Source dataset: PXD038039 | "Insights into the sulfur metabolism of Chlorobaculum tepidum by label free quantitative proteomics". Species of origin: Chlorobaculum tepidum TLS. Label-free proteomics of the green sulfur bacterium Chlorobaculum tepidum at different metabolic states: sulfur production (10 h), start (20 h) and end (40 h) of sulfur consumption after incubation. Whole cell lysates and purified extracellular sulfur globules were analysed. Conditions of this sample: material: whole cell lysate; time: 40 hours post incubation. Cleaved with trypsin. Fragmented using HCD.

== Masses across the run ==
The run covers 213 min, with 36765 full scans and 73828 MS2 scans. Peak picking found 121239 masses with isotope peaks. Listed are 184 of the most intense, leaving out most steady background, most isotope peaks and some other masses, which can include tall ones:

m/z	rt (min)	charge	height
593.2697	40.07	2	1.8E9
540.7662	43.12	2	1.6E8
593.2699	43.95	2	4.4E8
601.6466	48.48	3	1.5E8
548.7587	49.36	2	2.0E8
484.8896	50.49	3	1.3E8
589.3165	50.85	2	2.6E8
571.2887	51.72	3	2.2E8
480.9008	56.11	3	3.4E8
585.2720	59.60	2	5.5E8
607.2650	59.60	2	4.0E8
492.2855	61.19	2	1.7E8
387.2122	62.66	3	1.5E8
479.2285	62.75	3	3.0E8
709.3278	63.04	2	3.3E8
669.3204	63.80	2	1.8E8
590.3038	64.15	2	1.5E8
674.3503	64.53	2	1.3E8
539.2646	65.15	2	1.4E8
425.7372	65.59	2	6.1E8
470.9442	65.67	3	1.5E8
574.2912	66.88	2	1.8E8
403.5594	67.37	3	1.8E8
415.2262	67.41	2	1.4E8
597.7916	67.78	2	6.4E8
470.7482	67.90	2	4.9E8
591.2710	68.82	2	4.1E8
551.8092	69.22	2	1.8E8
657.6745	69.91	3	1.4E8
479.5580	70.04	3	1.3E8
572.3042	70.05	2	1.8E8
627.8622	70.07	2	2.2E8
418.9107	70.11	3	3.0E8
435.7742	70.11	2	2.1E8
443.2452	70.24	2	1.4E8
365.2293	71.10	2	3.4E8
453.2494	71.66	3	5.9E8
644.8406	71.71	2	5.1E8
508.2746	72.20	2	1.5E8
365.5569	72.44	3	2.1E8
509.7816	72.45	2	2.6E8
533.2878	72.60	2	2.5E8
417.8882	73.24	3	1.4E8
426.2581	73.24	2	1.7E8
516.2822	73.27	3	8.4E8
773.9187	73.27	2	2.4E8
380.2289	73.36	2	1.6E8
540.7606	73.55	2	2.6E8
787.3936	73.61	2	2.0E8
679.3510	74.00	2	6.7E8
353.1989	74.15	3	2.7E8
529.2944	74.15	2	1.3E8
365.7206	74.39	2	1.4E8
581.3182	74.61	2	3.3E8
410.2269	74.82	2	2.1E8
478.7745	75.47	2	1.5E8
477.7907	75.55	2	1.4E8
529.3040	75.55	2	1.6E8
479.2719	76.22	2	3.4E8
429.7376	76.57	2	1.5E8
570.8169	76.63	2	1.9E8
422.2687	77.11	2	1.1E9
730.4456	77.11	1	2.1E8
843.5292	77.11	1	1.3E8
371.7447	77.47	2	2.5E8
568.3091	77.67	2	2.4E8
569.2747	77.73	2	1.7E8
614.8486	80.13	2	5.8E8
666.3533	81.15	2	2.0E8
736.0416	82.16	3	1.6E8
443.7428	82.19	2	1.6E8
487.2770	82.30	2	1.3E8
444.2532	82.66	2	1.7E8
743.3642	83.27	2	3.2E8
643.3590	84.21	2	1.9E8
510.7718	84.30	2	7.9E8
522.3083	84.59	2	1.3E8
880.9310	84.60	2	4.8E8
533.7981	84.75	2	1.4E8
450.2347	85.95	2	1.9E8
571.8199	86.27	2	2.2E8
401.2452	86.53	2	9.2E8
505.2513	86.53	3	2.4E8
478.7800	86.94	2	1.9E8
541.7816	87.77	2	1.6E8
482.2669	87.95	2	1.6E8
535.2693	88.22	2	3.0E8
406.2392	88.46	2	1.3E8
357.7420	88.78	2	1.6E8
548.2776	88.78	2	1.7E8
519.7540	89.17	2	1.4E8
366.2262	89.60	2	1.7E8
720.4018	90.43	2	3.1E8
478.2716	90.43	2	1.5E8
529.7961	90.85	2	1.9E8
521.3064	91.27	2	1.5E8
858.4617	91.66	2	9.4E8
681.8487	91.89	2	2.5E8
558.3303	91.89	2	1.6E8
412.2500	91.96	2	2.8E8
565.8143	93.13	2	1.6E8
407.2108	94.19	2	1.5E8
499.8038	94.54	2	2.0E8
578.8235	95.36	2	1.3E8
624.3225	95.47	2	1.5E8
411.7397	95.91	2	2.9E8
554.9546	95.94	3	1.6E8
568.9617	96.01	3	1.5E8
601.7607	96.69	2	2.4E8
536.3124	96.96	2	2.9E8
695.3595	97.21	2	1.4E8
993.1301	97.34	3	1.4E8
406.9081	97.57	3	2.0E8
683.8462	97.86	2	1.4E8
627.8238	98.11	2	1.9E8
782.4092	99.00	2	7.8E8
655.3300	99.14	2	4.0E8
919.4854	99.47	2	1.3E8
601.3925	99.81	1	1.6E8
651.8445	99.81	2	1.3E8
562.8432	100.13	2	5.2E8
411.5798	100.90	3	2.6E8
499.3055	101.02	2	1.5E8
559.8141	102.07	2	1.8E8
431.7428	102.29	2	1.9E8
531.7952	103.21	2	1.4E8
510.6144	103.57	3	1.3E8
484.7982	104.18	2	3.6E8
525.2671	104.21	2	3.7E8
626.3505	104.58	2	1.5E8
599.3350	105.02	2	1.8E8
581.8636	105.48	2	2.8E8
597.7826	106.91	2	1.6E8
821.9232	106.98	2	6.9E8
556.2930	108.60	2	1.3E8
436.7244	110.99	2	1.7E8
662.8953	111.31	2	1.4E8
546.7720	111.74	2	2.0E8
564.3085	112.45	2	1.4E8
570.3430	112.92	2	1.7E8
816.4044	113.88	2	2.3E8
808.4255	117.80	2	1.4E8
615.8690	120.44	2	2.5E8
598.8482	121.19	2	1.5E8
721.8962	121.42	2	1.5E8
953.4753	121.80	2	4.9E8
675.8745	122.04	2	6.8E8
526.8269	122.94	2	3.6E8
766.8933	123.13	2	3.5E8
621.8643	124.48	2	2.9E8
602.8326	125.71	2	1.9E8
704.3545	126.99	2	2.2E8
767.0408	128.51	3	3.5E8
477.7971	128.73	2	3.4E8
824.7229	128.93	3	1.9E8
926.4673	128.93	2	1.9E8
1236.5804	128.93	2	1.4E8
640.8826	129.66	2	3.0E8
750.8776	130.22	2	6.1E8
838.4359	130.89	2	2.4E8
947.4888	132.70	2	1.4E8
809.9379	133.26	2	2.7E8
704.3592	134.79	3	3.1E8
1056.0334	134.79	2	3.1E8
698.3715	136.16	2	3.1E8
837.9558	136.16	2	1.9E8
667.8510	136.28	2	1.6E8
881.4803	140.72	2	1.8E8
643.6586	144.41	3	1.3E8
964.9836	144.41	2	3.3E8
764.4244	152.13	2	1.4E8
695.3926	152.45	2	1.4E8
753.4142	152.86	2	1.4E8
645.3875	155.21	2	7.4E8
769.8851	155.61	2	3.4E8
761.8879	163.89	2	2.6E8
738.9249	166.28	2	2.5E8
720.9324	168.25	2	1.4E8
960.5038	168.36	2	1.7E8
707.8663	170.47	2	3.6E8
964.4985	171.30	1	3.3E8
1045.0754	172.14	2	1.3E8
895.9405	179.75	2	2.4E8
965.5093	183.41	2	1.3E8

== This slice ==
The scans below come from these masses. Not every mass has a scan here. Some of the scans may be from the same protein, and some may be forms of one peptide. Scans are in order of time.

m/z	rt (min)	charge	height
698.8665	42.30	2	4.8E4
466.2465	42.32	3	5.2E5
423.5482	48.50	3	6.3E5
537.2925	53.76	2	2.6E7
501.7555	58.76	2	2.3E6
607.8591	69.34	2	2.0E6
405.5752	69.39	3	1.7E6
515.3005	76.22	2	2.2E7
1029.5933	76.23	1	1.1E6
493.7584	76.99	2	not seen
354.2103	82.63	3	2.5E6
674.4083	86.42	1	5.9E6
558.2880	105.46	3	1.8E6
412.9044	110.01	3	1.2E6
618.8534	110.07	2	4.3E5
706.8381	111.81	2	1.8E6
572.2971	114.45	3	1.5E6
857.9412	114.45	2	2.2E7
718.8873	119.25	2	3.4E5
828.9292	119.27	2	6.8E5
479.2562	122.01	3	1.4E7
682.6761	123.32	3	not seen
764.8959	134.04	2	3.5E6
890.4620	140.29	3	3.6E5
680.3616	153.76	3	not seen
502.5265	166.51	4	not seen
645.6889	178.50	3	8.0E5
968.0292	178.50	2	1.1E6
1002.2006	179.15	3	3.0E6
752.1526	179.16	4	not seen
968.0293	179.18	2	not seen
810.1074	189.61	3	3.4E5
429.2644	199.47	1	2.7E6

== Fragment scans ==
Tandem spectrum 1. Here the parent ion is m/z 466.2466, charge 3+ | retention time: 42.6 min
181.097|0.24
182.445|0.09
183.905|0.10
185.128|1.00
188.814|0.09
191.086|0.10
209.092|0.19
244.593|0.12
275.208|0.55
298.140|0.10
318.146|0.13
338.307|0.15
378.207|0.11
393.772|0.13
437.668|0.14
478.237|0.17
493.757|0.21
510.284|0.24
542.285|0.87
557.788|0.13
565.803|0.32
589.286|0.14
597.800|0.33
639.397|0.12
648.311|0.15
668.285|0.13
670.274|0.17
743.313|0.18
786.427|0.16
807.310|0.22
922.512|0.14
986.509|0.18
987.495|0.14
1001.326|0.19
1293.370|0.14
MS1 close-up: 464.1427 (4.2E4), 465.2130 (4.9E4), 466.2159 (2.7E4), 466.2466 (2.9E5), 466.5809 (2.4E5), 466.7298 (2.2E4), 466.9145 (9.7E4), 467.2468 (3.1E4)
Assigned peaks:
185.13,b2
542.29,y9^2
275.21,y2
597.80,y10-H2O^2
510.28,y9-CH4SO^2
493.76,y8^2
986.51,y8
786.43,y6
922.51,y8-CH4SO
639.40,y5
298.14,int. EPA
Putative peptide: AIEPAEM[Oxidation]NHIKK
Match probability: 99%
Protein: magnesium chelatase (CT1955, H2VFJ5)

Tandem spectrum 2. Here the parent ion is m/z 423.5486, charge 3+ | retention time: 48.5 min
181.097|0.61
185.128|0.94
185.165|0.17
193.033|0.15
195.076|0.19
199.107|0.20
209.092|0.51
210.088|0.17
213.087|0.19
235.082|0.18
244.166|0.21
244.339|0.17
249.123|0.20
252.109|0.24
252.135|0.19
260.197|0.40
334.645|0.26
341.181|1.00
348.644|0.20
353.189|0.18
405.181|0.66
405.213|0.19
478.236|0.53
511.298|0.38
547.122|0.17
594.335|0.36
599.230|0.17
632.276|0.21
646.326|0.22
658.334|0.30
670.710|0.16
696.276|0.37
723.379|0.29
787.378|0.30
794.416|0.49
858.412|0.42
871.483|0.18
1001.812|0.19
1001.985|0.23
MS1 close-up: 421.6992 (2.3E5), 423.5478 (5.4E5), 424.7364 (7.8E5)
Relative to scan 1, the neutral mass is about 128.09 Da lighter. The peaks in common include that scan's b2. Shifted by that mass, divided by the ion's charge: scan 1's y5 to 511.30 (y4 here), y6 to 658.33 (y5 here), y8 to 858.41 (y7 here), y9^2 to 478.24 (y8^2 here).
Assigned peaks:
185.13,b2
478.24,y8^2
794.42,y7-CH4SO
858.41,y7
260.20,y2
511.30,y4
696.28,int. PAEM[Oxidation]NH
594.34,y5-CH4SO
658.33,y5
787.38,y6
723.38,y6-CH4SO
Putative peptide: AIEPAEM[Oxidation]NHIK
Match probability: 99%
Protein: magnesium chelatase (CT1955, H2VFJ5)

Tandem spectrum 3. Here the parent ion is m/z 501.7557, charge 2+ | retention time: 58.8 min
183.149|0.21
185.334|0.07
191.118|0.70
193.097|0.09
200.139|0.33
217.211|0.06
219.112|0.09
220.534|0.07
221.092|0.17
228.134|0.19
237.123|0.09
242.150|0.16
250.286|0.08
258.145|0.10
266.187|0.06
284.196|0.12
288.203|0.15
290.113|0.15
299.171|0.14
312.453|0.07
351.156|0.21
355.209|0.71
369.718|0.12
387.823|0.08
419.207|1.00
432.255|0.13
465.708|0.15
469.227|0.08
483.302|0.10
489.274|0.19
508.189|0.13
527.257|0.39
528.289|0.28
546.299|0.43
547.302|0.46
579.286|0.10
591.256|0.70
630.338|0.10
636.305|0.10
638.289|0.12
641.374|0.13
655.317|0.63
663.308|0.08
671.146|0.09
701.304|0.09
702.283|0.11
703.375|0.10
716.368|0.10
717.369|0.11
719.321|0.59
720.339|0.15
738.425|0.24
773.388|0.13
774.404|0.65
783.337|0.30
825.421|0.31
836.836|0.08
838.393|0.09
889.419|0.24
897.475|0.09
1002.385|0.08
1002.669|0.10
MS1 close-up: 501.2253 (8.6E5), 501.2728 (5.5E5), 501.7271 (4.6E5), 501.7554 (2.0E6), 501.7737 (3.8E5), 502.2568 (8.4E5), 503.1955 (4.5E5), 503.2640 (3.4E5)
Assigned peaks:
419.21,y3
355.21,y3-CH4SO
591.26,y5
655.32,y6-CH4SO
719.32,y6
527.26,y5-CH4SO
825.42,y8-CH4SO
889.42,y8
351.16,y6-H2O^2
299.17,int. GIQ
284.20,b3
702.28,y6-NH3
701.30,y6-H2O
266.19,b3-H2O
Putative peptide: LGIQGDPM[Oxidation]R
Match probability: 99%
Protein: magnesium chelatase (CT1955, H2VFJ5)

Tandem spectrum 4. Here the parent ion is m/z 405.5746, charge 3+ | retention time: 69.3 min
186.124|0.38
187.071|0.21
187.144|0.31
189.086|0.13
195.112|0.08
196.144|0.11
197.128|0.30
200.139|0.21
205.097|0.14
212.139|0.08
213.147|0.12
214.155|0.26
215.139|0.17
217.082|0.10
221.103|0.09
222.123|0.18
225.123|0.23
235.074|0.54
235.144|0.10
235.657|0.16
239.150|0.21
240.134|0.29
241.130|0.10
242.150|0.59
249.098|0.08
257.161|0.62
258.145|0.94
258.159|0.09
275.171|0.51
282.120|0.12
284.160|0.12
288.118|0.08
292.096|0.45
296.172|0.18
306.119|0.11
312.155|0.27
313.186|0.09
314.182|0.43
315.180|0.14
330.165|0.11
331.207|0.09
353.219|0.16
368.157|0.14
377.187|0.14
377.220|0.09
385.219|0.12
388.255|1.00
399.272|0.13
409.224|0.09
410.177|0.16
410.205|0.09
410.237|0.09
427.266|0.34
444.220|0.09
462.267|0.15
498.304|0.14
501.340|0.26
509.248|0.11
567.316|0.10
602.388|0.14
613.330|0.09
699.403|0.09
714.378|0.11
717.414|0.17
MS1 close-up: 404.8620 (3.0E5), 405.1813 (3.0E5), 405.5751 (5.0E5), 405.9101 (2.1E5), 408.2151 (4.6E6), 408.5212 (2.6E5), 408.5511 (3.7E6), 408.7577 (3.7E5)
Assigned peaks:
388.26,y3
258.15,y2-NH3
257.16,y2-H2O
275.17,y2
314.18,b3
186.12,b2
427.27,b4
312.16,int. DTI-H2O
501.34,y4
296.17,b3-H2O
717.41,y6
462.27,b9-NH3^2
498.30,b5
602.39,y5
399.27,a4
714.38,b7
330.17,int. DTI
699.40,y6-H2O
613.33,b6
410.24,b4-NH3
313.19,int. QIA
288.12,int. ADT
Putative peptide: GKQIADTIIQK
Match probability: 99%
Protein: magnesium chelatase (CT1955, H2VFJ5)

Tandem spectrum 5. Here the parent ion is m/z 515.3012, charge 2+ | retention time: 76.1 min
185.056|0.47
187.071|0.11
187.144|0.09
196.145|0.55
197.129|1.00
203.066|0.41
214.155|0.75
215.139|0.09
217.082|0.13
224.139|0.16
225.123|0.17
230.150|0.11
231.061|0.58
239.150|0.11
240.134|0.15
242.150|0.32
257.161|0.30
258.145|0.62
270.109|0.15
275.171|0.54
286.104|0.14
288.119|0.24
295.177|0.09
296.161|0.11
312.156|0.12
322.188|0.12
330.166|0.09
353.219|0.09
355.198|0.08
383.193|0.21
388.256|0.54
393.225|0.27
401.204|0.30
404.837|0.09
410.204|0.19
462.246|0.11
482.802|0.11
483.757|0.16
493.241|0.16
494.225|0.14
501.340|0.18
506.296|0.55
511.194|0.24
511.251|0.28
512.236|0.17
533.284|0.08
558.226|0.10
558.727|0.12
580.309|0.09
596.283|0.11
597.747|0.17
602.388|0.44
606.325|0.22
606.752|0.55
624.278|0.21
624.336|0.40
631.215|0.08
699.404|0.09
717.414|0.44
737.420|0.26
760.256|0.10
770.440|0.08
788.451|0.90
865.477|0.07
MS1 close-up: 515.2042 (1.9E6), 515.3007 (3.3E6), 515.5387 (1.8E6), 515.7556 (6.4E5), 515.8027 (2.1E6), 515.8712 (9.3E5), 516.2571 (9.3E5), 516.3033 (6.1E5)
Against scan 4, this peptide measures about 185.11 Da lighter. Shared peaks include scan 4's y2, y3, y4, y5 and y6. Shifted by that mass: that scan's b4 to 242.15 (b2 here).
Assigned peaks:
197.13,int. TI-H2O
788.45,y7
214.16,a2
258.15,y2-NH3
506.30,p-H2O^2
275.17,y2
388.26,y3
717.41,y6
602.39,y5
624.34,b6-H2O
242.15,b2
257.16,y2-H2O
401.20,int. IADT
511.25,b5-H2O
737.42,b7-H2O
288.12,int. ADT
410.20,b4-H2O
501.34,y4
512.24,b5-NH3
225.12,b2-NH3
224.14,b2-H2O
270.11,int. ADT-H2O
217.08,int. DT
312.16,int. DTI-H2O
296.16,b3-NH3
187.07,int. AD
699.40,y6-H2O
215.14,int. TI
187.14,int. TI-CO
330.17,int. DTI
295.18,b3-H2O
770.44,y7-H2O
865.48,b8-H2O
Putative peptide: QIADTIIQK
Match probability: 99%
Protein: magnesium chelatase (CT1955, H2VFJ5)

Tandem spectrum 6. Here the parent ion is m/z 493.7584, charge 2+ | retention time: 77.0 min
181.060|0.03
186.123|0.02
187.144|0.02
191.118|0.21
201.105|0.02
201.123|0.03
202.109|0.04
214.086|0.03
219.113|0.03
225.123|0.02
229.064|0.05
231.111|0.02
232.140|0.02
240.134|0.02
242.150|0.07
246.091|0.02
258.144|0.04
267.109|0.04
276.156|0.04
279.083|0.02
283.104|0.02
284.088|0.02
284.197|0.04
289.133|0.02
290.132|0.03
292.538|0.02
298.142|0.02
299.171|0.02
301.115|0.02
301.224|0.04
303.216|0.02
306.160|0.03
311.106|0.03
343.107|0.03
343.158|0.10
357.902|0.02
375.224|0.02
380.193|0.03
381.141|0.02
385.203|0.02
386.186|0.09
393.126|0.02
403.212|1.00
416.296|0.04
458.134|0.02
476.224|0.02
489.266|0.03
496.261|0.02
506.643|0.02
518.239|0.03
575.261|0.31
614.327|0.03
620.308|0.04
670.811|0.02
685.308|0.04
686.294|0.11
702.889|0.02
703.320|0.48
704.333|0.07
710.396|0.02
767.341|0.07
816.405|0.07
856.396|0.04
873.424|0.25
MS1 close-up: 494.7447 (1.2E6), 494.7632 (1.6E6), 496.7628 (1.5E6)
Compared with scan 3, this peptide measures about 15.99 Da lighter. Recurring here: scan 3's b3. Shifted by that mass: that scan's y3 to 403.21, y5 to 575.26, y6 to 703.32, y8 to 873.42.
Assigned peaks:
403.21,y3
703.32,y6
575.26,y5
873.42,y8
686.29,y6-NH3
343.16,y6-H2O^2
386.19,y3-NH3
816.41,y7
242.15,int. IQ
856.40,y8-NH3
284.20,b3
685.31,y6-H2O
518.24,y4
306.16,y2
301.12,int. QGD
299.17,int. GIQ
385.20,y3-H2O
289.13,y2-NH3
Putative peptide: LGIQGDPMR
Match probability: 99%
Protein: magnesium chelatase (CT1955, H2VFJ5)
Looks chimeric with: AFM[Oxidation]MNVEK, 2+, precursor 493.23. Ions: b2 219.11, y2 276.16, y3 375.22, y4 489.27, y5 620.31, y6 767.34

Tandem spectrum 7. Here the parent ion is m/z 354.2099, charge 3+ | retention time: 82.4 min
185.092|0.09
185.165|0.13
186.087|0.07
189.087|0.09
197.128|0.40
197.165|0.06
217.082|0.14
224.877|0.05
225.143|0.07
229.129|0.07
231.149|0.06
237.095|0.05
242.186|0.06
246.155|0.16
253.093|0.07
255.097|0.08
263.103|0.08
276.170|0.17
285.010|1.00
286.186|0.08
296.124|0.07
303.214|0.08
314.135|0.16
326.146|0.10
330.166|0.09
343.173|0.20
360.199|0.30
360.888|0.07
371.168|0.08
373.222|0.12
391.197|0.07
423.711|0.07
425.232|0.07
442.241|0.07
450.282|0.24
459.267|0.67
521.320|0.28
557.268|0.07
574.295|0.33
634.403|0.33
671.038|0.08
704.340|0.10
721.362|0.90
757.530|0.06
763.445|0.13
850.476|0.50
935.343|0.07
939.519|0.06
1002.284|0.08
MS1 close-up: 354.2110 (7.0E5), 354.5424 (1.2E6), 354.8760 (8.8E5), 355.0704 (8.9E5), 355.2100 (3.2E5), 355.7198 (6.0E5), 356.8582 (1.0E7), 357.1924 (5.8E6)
Assigned peaks:
850.48,y7
634.40,y5
521.32,y4
450.28,y3
314.14,int. PSE
763.45,y6
373.22,y6-H2O^2
330.17,int. SEL
303.21,y2
286.19,y2-NH3
296.12,int. PSE-H2O
Putative peptide: IPSELAFKR
Match probability: 99%
Protein: magnesium chelatase (CT1955, H2VFJ5)
Looks chimeric with: VLKFDVNAR, 3+, precursor 354.54. Ions: y2 246.16, y3 360.20, y4 459.27, y5 574.30, y6 721.36

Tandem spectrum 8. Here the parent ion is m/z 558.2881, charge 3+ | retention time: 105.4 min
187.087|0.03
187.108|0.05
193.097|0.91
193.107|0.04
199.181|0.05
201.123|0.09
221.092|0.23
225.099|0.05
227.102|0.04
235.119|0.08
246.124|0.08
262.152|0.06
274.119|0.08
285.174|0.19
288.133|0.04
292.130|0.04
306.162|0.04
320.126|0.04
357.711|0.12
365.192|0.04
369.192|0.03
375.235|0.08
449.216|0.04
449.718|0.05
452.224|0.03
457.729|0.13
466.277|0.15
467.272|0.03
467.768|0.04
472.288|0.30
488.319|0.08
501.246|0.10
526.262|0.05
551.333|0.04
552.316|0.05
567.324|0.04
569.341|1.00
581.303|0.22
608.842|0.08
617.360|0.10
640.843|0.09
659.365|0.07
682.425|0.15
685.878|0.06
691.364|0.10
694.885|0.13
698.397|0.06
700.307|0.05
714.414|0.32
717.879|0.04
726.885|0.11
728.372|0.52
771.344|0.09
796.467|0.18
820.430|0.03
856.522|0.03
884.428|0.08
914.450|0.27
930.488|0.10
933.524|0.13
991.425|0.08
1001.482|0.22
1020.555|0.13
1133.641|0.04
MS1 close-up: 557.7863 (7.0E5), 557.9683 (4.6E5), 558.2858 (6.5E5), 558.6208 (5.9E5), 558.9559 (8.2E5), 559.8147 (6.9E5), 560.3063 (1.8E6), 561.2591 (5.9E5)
Assigned peaks:
569.34,y5
193.10,a2
472.29,y4
221.09,b2
285.17,y5^2
796.47,y7
682.43,y6
1020.56,y9
694.89,y13-CH4SO^2
933.52,y8
726.89,y13^2
691.36,y12^2
201.12,int. IS
640.84,y11^2
274.12,b3-H2O
991.43,b9
375.24,y3
608.84,y11-CH4SO^2
659.37,y12-CH4SO^2
262.15,y2
552.32,y5-NH3
225.10,int. SH
320.13,int. ATM[Oxidation]
567.32,y10^2
292.13,b3
1133.64,y10
717.88,y13-H2O^2
365.19,int. HNI
551.33,y5-H2O
467.27,y8^2
452.22,int. ISHN
Putative peptide: GYATM[Oxidation]ISHNIPPLSR
Match probability: 99%
Protein: magnesium chelatase (CT1955, H2VFJ5)

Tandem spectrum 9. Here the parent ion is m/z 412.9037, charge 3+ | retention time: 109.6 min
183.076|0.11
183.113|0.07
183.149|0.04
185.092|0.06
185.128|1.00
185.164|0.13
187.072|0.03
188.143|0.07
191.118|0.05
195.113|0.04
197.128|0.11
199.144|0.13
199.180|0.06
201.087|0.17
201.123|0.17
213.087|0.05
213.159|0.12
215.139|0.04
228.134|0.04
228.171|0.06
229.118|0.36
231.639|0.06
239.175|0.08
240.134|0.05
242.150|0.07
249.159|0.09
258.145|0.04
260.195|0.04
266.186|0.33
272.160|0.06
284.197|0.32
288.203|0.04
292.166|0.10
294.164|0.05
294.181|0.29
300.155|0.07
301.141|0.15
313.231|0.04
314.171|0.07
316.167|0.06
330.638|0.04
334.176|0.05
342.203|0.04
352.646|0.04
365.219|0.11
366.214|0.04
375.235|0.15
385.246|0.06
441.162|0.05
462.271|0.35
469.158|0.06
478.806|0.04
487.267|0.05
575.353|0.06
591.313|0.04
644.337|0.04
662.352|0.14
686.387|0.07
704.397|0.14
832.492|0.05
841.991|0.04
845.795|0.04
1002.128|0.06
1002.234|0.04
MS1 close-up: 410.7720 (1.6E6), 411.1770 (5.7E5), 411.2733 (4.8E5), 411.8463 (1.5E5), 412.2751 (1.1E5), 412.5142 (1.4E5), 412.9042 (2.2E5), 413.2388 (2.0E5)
Assigned peaks:
462.27,y4
294.18,y2
704.40,y6
662.35,b6
365.22,y3
242.15,b3
183.11,y3^2
686.39,y6-H2O
231.64,y4^2
575.35,y5
316.17,int. PAF
832.49,y7
334.18,int. GLY
644.34,b6-H2O
Putative peptide: AGLYKELPAFK
Match probability: 99%
Protein: magnesium chelatase (CT1955, H2VFJ5)

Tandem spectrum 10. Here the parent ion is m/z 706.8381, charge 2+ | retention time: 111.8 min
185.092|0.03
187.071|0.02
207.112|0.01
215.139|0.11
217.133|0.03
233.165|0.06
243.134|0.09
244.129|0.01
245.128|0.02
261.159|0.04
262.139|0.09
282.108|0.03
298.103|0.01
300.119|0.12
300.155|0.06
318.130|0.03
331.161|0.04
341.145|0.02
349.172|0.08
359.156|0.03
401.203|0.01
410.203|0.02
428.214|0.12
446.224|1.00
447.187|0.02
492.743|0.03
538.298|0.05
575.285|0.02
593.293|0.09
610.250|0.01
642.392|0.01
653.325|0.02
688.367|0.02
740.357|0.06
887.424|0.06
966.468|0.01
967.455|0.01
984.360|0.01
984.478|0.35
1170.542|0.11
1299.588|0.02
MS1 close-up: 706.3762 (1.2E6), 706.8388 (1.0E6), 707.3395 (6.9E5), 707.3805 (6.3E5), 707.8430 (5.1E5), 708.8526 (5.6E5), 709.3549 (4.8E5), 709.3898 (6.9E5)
Assigned peaks:
984.48,y8
1170.54,y10
215.14,a2
243.13,b2
740.36,y6
300.16,b3
887.42,y7
538.30,y4
492.74,y8^2
447.19,int. PFSD
245.13,y2-NH3
1299.59,y11
653.33,y5
966.47,y8-H2O
967.46,y8-NH3
610.25,int. PFSDY
Putative peptide: LEGEPFSDYISR
Match probability: 99%
Protein: magnesium chelatase (CT1955, H2VFJ5)

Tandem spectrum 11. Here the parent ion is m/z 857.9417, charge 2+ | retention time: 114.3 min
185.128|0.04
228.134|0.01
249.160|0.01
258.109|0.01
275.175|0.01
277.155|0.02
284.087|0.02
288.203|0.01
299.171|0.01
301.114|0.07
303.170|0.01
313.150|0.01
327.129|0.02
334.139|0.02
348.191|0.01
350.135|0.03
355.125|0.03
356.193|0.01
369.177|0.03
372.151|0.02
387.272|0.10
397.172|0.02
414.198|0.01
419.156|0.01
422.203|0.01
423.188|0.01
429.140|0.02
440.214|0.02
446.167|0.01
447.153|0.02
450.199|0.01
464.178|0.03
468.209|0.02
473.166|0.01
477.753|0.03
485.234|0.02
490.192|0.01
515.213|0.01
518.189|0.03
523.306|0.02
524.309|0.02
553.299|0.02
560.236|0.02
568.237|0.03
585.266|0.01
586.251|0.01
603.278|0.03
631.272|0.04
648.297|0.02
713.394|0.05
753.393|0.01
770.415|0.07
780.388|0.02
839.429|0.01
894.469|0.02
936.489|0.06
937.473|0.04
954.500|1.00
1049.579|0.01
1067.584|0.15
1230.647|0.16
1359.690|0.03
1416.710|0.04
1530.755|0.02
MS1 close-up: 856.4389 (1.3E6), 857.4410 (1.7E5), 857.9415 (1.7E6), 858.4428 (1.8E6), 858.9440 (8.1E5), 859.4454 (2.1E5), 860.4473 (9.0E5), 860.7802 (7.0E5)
Assigned peaks:
954.50,y10
1230.65,y12
1067.58,y11
387.27,y3
301.11,int. NGE
770.42,y8
936.49,y10-H2O
713.39,y7
1416.71,y14
937.47,y10-NH3
631.27,b6-NH3
185.13,b2
350.14,int. GEY
1359.69,y13
477.75,y10^2
464.18,int. NGEY
440.21,int. PGGDL
485.23,b5
648.30,b6
1530.76,y15
468.21,b5-NH3
327.13,int. PGGD
277.16,int. YL
228.13,int. LN
356.19,b4
753.39,y8-NH3
299.17,b3
249.16,int. YL-CO
414.20,int. LNGE
1049.58,y11-H2O
839.43,y9-H2O
Putative peptide: ALNGEYLPSGPGGDLVR
Match probability: 99%
Protein: magnesium chelatase (CT1955, H2VFJ5)

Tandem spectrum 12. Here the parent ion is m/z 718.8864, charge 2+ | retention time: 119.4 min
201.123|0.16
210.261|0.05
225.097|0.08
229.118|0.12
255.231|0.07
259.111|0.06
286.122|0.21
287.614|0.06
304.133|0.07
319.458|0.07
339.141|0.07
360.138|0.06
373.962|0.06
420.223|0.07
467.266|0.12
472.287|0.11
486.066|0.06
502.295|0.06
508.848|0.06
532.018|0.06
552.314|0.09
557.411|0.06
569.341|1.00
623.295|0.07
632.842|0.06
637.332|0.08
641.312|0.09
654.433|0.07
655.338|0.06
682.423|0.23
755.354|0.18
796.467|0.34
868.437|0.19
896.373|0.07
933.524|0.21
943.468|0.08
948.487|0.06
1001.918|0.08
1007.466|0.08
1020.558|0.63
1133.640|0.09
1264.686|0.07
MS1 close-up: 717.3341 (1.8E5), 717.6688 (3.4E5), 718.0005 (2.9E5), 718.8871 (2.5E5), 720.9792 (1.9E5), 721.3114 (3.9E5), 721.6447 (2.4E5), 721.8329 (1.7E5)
Compared with scan 8, the neutral mass is about 236.08 Da lighter. Recurring here: that scan's y4, y5, y6, y7, y8, y8^2, y9 and y10. Shifted by that mass: that scan's b9 to 755.35 (b7 here).
Assigned peaks:
569.34,y5
1020.56,y9
796.47,y7
682.42,y6
933.52,y8
286.12,b3-H2O
868.44,b8
755.35,b7
201.12,int. IS
467.27,y8^2
472.29,y4
1133.64,y10
552.31,y5-NH3
641.31,b6
225.10,int. SH
623.30,b6-H2O
1264.69,y11
304.13,b3
339.14,int. SHN
632.84,y11^2
Putative peptide: ATMISHNIPPLSR
Match probability: 99%
Protein: magnesium chelatase (CT1955, H2VFJ5)

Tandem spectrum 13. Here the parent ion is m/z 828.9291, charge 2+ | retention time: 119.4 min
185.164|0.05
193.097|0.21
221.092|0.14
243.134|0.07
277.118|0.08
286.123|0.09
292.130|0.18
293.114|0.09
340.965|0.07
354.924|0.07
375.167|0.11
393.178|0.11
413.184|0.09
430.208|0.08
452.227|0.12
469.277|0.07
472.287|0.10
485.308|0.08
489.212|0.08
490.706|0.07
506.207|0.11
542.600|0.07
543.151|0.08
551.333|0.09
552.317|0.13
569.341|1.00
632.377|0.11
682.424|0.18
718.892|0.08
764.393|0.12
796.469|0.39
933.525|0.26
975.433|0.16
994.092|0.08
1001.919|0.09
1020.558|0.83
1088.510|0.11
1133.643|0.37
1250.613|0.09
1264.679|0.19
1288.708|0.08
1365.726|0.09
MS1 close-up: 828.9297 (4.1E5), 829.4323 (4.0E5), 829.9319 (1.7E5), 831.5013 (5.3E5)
Compared with scan 8, the neutral mass is about 16.00 Da lighter. Shared peaks include that scan's b3, y4, y5, y6, y7, y8, y9 and y10. Moved by the same mass, divided by the ion's charge: that scan's b9 to 975.43, y13^2 to 718.89.
Assigned peaks:
569.34,y5
1020.56,y9
796.47,y7
1133.64,y10
933.53,y8
193.10,a2
1264.68,y11
292.13,b3
682.42,y6
975.43,b9
221.09,b2
552.32,y5-NH3
452.23,int. ISHN
1088.51,b10
393.18,b4
375.17,b4-H2O
506.21,b5-H2O
472.29,y4
1365.73,y12
551.33,y5-H2O
718.89,y13^2
Putative peptide: GYATMISHNIPPLSR
Match probability: 99%
Protein: magnesium chelatase (CT1955, H2VFJ5)

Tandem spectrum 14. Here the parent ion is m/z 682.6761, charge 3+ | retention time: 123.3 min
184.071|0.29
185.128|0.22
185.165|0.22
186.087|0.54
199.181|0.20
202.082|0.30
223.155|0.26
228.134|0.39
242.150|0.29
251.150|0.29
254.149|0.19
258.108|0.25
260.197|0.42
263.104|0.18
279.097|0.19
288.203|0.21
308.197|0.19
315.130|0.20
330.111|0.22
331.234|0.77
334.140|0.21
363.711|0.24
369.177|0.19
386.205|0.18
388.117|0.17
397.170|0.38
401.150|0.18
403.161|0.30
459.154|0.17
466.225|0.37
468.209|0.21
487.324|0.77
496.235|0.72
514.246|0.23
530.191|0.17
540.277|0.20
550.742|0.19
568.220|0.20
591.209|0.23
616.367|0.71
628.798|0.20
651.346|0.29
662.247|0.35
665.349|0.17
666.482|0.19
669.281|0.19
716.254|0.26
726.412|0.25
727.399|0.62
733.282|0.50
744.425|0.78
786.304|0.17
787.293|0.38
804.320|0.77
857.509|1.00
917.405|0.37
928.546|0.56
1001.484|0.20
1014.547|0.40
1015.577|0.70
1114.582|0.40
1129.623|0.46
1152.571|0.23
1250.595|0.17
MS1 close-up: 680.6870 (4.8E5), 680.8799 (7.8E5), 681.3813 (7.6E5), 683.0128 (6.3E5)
Assigned peaks:
857.51,y8
744.43,y7
487.32,y5
331.23,y3
804.32,b8
616.37,y6
1015.58,y10
727.40,y7-NH3
928.55,y9
186.09,b2
733.28,b7
1129.62,y11
260.20,y2
228.13,int. IN
787.29,b8-NH3
917.41,b9
662.25,b6
202.08,int. NS
242.15,int. LQ
184.07,int. NS-H2O
716.25,b7-NH3
258.11,int. QE
726.41,y7-H2O
363.71,y7-H2O^2
591.21,b5
185.13,int. AI
315.13,b3
669.28,b7-CH4SO
386.21,int. AINS
786.30,b8-H2O
Putative peptide: ANEEM[Oxidation]AAAINSALQEGVALK
Match probability: 99%
Protein: magnesium chelatase (CT1955, H2VFJ5)

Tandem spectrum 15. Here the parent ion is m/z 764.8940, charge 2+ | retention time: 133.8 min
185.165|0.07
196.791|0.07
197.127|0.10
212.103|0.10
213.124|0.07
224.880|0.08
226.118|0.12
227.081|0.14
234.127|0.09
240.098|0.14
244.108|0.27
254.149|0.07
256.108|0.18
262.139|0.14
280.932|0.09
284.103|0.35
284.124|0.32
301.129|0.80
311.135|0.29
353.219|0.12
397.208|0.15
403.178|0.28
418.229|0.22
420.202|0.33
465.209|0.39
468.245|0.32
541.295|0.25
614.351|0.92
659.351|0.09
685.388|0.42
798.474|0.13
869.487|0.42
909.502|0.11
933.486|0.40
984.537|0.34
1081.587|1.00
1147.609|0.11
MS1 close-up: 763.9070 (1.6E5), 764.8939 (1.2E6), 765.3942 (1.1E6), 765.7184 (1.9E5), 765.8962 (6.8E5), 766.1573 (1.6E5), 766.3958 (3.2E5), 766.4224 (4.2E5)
Assigned peaks:
1081.59,y11
614.35,y6
301.13,b3
685.39,y7
984.54,y10
284.12,int. PGE
468.25,int. PGEIA
244.11,b2
541.30,y11^2
418.23,y4
397.21,int. PGEI
262.14,y2
798.47,y8
353.22,int. PVGV
909.50,y9-H2O
197.13,int. PV
254.15,int. PVG
Putative peptide: WGGFPGEIAPVGVDK
Match probability: 99%
Protein: magnesium chelatase (CT1955, H2VFJ5)

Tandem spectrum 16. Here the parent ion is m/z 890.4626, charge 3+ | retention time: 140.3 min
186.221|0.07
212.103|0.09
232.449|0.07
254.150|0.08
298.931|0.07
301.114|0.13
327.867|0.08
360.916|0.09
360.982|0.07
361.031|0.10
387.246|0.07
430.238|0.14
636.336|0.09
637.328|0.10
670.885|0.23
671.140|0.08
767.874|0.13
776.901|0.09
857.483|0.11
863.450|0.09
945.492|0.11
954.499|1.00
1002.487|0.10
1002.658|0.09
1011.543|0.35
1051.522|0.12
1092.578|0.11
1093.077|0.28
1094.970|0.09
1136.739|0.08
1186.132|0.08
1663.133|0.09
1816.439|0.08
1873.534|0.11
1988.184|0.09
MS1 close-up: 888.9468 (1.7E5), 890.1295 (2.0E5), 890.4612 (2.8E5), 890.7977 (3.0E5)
Assigned peaks:
954.50,y20^2
1093.08,y22^2 M+1
670.89,y13^2
430.24,y4
301.11,int. NGE
945.49,y20-H2O^2
1092.58,y22^2
857.48,y9
1002.49,b10
212.10,int. GPG
776.90,y16-NH3^2
Putative peptide: ALNGEYLPSGPGGDLVRDGASVLPTGR at M+1
Match probability: 60%
Runners-up: other (40%)
Protein: magnesium chelatase (CT1955, H2VFJ5), if the peptide is right

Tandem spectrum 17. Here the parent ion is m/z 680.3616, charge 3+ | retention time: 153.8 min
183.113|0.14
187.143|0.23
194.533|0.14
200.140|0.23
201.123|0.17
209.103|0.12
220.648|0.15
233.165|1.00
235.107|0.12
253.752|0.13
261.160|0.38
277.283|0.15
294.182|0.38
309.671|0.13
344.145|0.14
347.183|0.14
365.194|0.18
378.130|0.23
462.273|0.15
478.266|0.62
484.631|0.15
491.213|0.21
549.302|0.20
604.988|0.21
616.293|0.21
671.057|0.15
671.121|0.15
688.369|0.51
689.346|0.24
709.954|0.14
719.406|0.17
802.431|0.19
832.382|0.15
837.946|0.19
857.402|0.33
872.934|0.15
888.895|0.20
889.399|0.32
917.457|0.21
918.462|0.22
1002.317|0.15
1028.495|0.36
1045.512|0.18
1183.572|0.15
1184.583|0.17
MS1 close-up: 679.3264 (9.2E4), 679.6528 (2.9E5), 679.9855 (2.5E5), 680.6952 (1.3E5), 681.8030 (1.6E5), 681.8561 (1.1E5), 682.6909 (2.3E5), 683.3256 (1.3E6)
Assigned peaks:
688.37,y11^2
294.18,y2
200.14,a2
802.43,y13^2
365.19,b3
347.18,b3-H2O
183.11,y3^2
Putative peptide: NIHAIDPW[Dioxidation]RIPSELAFK
Match probability: 35%
Runners-up: other (65%)
Protein: magnesium chelatase (CT1955, H2VFJ5), if the peptide is right

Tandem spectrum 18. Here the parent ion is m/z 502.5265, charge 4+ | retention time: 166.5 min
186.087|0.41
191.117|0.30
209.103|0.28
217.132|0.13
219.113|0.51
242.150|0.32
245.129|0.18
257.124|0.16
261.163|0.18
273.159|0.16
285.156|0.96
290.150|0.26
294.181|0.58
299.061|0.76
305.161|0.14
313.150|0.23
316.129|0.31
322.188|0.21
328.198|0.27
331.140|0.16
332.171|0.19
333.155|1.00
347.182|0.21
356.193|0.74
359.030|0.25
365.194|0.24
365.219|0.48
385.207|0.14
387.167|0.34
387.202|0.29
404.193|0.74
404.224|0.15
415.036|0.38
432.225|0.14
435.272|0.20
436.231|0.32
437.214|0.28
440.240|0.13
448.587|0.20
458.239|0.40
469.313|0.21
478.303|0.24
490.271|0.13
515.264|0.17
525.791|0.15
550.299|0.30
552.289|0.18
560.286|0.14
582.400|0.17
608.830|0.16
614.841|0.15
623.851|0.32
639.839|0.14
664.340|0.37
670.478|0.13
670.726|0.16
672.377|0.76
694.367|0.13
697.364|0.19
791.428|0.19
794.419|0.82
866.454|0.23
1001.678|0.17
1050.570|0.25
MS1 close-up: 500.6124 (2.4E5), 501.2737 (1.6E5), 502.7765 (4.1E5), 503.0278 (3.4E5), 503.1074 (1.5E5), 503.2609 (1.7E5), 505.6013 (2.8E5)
Assigned peaks:
672.38,y11^2
294.18,y2
365.22,y3
664.34,b6
623.85,y10^2
436.23,b4
437.21,int. HAID
365.19,b3
478.30,y4
322.19,int. IHA
347.18,b3-H2O
448.59,y11^3
435.27,int. IHAI
791.43,y7
552.29,b9^2
608.83,b10^2
614.84,y10-H2O^2
440.24,int. PWR
Putative peptide: NIHAIDPWRIPSELAFK
Match probability: 99%
Protein: magnesium chelatase (CT1955, H2VFJ5)

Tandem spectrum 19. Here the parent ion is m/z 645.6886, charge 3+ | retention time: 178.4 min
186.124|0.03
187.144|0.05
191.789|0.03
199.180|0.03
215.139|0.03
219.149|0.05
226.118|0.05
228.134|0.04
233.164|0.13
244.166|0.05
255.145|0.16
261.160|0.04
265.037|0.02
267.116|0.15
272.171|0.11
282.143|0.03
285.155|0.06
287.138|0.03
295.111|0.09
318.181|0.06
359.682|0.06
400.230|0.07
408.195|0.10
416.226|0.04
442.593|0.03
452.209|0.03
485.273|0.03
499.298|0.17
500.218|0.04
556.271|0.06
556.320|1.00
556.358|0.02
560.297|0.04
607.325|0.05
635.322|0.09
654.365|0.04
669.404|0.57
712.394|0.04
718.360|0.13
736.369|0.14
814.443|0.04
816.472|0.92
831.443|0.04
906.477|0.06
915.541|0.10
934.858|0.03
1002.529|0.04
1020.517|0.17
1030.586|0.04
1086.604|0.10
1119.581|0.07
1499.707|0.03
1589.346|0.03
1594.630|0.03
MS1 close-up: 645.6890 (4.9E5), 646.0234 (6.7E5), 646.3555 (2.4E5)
Assigned peaks:
556.32,y5
816.47,y7
669.40,y6
499.30,y4
1020.52,b10
255.15,y2-NH3
267.12,a2
736.37,b7
718.36,b7-H2O
233.16,int. FL-CO
272.17,y2
1086.60,y10
915.54,y8
408.20,b3
635.32,b6
295.11,b2
1119.58,b11
400.23,y3
906.48,b9
285.16,int. LGN
318.18,int. FLG
607.33,a6
187.14,int. LT-CO
226.12,int. QP
228.13,int. VQ
261.16,int. FL
831.44,b8-H2O
215.14,int. LT
Putative peptide: M[Oxidation]FLGGLTLGNVFIGVQPR
Match probability: 99%
Protein: magnesium chelatase (CT1955, H2VFJ5)

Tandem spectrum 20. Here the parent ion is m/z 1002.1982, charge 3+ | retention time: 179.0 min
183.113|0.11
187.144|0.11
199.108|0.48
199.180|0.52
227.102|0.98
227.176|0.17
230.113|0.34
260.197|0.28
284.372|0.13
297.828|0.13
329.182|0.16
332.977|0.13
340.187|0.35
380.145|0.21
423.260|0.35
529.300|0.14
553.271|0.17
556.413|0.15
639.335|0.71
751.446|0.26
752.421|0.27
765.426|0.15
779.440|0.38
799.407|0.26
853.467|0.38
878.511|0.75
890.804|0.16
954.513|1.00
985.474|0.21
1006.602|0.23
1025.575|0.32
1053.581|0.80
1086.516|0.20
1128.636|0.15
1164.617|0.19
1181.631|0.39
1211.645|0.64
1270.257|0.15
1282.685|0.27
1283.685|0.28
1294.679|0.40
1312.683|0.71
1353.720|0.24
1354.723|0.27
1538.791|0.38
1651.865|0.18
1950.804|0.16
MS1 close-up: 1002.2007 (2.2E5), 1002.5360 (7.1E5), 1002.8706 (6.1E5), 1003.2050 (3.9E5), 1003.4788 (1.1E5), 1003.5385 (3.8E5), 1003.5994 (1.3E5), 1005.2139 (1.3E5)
Assigned peaks:
954.51,y8
227.10,int. PE
1053.58,y9
878.51,b8
639.34,y5
1312.68,b12
1211.65,b11
199.18,a2
199.11,int. TP
1294.68,b12-H2O
1181.63,y10
779.44,b7
853.47,y7
1538.79,b14
423.26,y3
340.19,int. PEL
230.11,int. TQ
1025.58,b9
260.20,y2
1283.69,y11 M+1
752.42,y6
1282.69,y11
1354.72,y12 M+1
751.45,a7
1353.72,y12
380.15,int. SEY
1164.62,y10-NH3
1651.87,b15
227.18,b2
329.18,int. NTL
529.30,b5
Putative peptide: LISNTLHVFGETPELATQVTTISEYLK
Match probability: 99%
Protein: magnesium chelatase (CT1955, H2VFJ5)

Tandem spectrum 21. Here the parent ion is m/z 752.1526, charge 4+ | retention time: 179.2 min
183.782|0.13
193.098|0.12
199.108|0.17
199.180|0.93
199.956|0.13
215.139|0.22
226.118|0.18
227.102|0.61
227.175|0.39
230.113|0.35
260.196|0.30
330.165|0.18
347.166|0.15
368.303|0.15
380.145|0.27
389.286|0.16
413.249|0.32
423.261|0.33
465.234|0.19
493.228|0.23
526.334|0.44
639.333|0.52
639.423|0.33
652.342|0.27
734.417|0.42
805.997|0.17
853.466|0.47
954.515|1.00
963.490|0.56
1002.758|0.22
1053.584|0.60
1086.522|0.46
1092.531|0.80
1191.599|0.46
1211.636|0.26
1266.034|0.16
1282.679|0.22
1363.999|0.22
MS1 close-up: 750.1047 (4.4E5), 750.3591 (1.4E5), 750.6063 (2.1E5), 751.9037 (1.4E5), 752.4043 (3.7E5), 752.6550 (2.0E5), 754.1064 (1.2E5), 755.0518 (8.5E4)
Assigned peaks:
954.52,y8
199.18,a2
227.10,int. PE
1053.58,y9
639.33,y5
853.47,y7
227.18,b2
230.11,int. TQ
423.26,y3
260.20,y2
380.15,int. SEY
1211.64,b11
493.23,int. ISEY
215.14,int. TL
1282.68,y11
330.17,int. ISE
199.11,int. TP
Putative peptide: LISNTLHVFGETPELATQVTTISEYLK at M+1
Match probability: 90%
Protein: magnesium chelatase (CT1955, H2VFJ5)

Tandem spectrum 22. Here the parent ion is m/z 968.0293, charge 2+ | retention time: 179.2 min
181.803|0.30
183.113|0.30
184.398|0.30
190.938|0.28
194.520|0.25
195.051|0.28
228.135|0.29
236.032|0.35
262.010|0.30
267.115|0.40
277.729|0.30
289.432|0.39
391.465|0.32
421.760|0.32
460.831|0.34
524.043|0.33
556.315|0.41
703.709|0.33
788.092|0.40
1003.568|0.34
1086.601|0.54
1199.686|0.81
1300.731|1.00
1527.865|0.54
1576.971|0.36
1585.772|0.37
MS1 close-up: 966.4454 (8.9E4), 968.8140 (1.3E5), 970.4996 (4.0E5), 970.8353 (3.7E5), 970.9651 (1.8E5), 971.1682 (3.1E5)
Assigned peaks:
1300.73,y12
1199.69,y11
1527.87,y15
1086.60,y10
556.32,y5
267.12,a2
228.14,int. LGG
Putative peptide: M[Oxidation]FLGGLTLGNVFIGVQPR
Match probability: 90%
Protein: magnesium chelatase (CT1955, H2VFJ5)

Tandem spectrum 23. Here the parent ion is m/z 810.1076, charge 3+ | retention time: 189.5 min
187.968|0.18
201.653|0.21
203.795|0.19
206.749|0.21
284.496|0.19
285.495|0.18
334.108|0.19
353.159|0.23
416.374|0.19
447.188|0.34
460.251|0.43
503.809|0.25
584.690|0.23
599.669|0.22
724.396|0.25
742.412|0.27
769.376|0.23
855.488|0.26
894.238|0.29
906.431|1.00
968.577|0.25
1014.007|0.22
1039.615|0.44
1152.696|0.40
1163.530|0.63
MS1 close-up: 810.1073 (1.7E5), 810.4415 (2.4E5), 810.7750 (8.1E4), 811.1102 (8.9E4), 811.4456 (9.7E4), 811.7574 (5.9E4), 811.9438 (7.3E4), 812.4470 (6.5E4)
Assigned peaks:
906.43,y8
1163.53,y11
1039.62,b11
460.25,y4
1152.70,b12
447.19,int. PAYD
742.41,b8
855.49,b9
724.40,b8-H2O
968.58,b10
Putative peptide: SKGEAVAVIIALIGAEPAYDAQNK
Match probability: 90%
Protein: magnesium chelatase (CT1955, H2VFJ5)

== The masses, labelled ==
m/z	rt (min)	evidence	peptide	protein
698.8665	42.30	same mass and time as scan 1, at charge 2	AIEPAEM[Oxidation]NHIKK	magnesium chelatase (H2VFJ5)
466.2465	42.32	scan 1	AIEPAEM[Oxidation]NHIKK	magnesium chelatase (H2VFJ5)
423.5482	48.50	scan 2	AIEPAEM[Oxidation]NHIK	magnesium chelatase (H2VFJ5)
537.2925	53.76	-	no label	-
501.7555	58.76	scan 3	LGIQGDPM[Oxidation]R	magnesium chelatase (H2VFJ5)
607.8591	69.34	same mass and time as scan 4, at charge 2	GKQIADTIIQK	magnesium chelatase (H2VFJ5)
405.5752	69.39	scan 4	GKQIADTIIQK	magnesium chelatase (H2VFJ5)
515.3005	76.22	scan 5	QIADTIIQK	magnesium chelatase (H2VFJ5)
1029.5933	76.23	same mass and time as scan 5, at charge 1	QIADTIIQK	magnesium chelatase (H2VFJ5)
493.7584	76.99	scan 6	LGIQGDPMR	magnesium chelatase (H2VFJ5)
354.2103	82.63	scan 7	IPSELAFKR	magnesium chelatase (H2VFJ5)
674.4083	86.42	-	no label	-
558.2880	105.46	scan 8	GYATM[Oxidation]ISHNIPPLSR	magnesium chelatase (H2VFJ5)
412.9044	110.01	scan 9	AGLYKELPAFK	magnesium chelatase (H2VFJ5)
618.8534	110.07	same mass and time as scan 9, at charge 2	AGLYKELPAFK	magnesium chelatase (H2VFJ5)
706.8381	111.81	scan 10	LEGEPFSDYISR	magnesium chelatase (H2VFJ5)
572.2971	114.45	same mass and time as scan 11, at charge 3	ALNGEYLPSGPGGDLVR	magnesium chelatase (H2VFJ5)
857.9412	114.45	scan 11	ALNGEYLPSGPGGDLVR	magnesium chelatase (H2VFJ5)
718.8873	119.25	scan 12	ATMISHNIPPLSR	magnesium chelatase (H2VFJ5)
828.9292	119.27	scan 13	GYATMISHNIPPLSR	magnesium chelatase (H2VFJ5)
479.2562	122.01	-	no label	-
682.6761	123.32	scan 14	ANEEM[Oxidation]AAAINSALQEGVALK	magnesium chelatase (H2VFJ5)
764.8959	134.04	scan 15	WGGFPGEIAPVGVDK	magnesium chelatase (H2VFJ5)
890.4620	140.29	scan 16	ALNGEYLPSGPGGDLVRDGASVLPTGR at M+1 (uncertain)	magnesium chelatase (H2VFJ5), if the peptide is right
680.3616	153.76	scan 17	NIHAIDPW[Dioxidation]RIPSELAFK (only a guess)	magnesium chelatase (H2VFJ5), if the peptide is right
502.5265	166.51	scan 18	NIHAIDPWRIPSELAFK	magnesium chelatase (H2VFJ5)
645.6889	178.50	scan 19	M[Oxidation]FLGGLTLGNVFIGVQPR	magnesium chelatase (H2VFJ5)
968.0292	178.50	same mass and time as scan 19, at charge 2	M[Oxidation]FLGGLTLGNVFIGVQPR	magnesium chelatase (H2VFJ5)
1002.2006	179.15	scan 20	LISNTLHVFGETPELATQVTTISEYLK	magnesium chelatase (H2VFJ5)
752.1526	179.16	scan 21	LISNTLHVFGETPELATQVTTISEYLK at M+1	magnesium chelatase (H2VFJ5)
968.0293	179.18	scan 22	M[Oxidation]FLGGLTLGNVFIGVQPR	magnesium chelatase (H2VFJ5)
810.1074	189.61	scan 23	SKGEAVAVIIALIGAEPAYDAQNK	magnesium chelatase (H2VFJ5)
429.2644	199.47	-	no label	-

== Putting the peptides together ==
- Scans 1, 2, 3, 4, 5, 6, 7, 8, 9, 10, 11, 12, 13, 14, 15, 18, 19, 20, 21, 22 and 23: 17 peptides of magnesium chelatase (CT1955, H2VFJ5). These scans cover residues 528-569, 651-676, 715-726, 738-764, 841-860, 876-892, 903-931, 956-979 and 1027-1038 of its 1295 residues. Scans 16 and 17 may belong here too.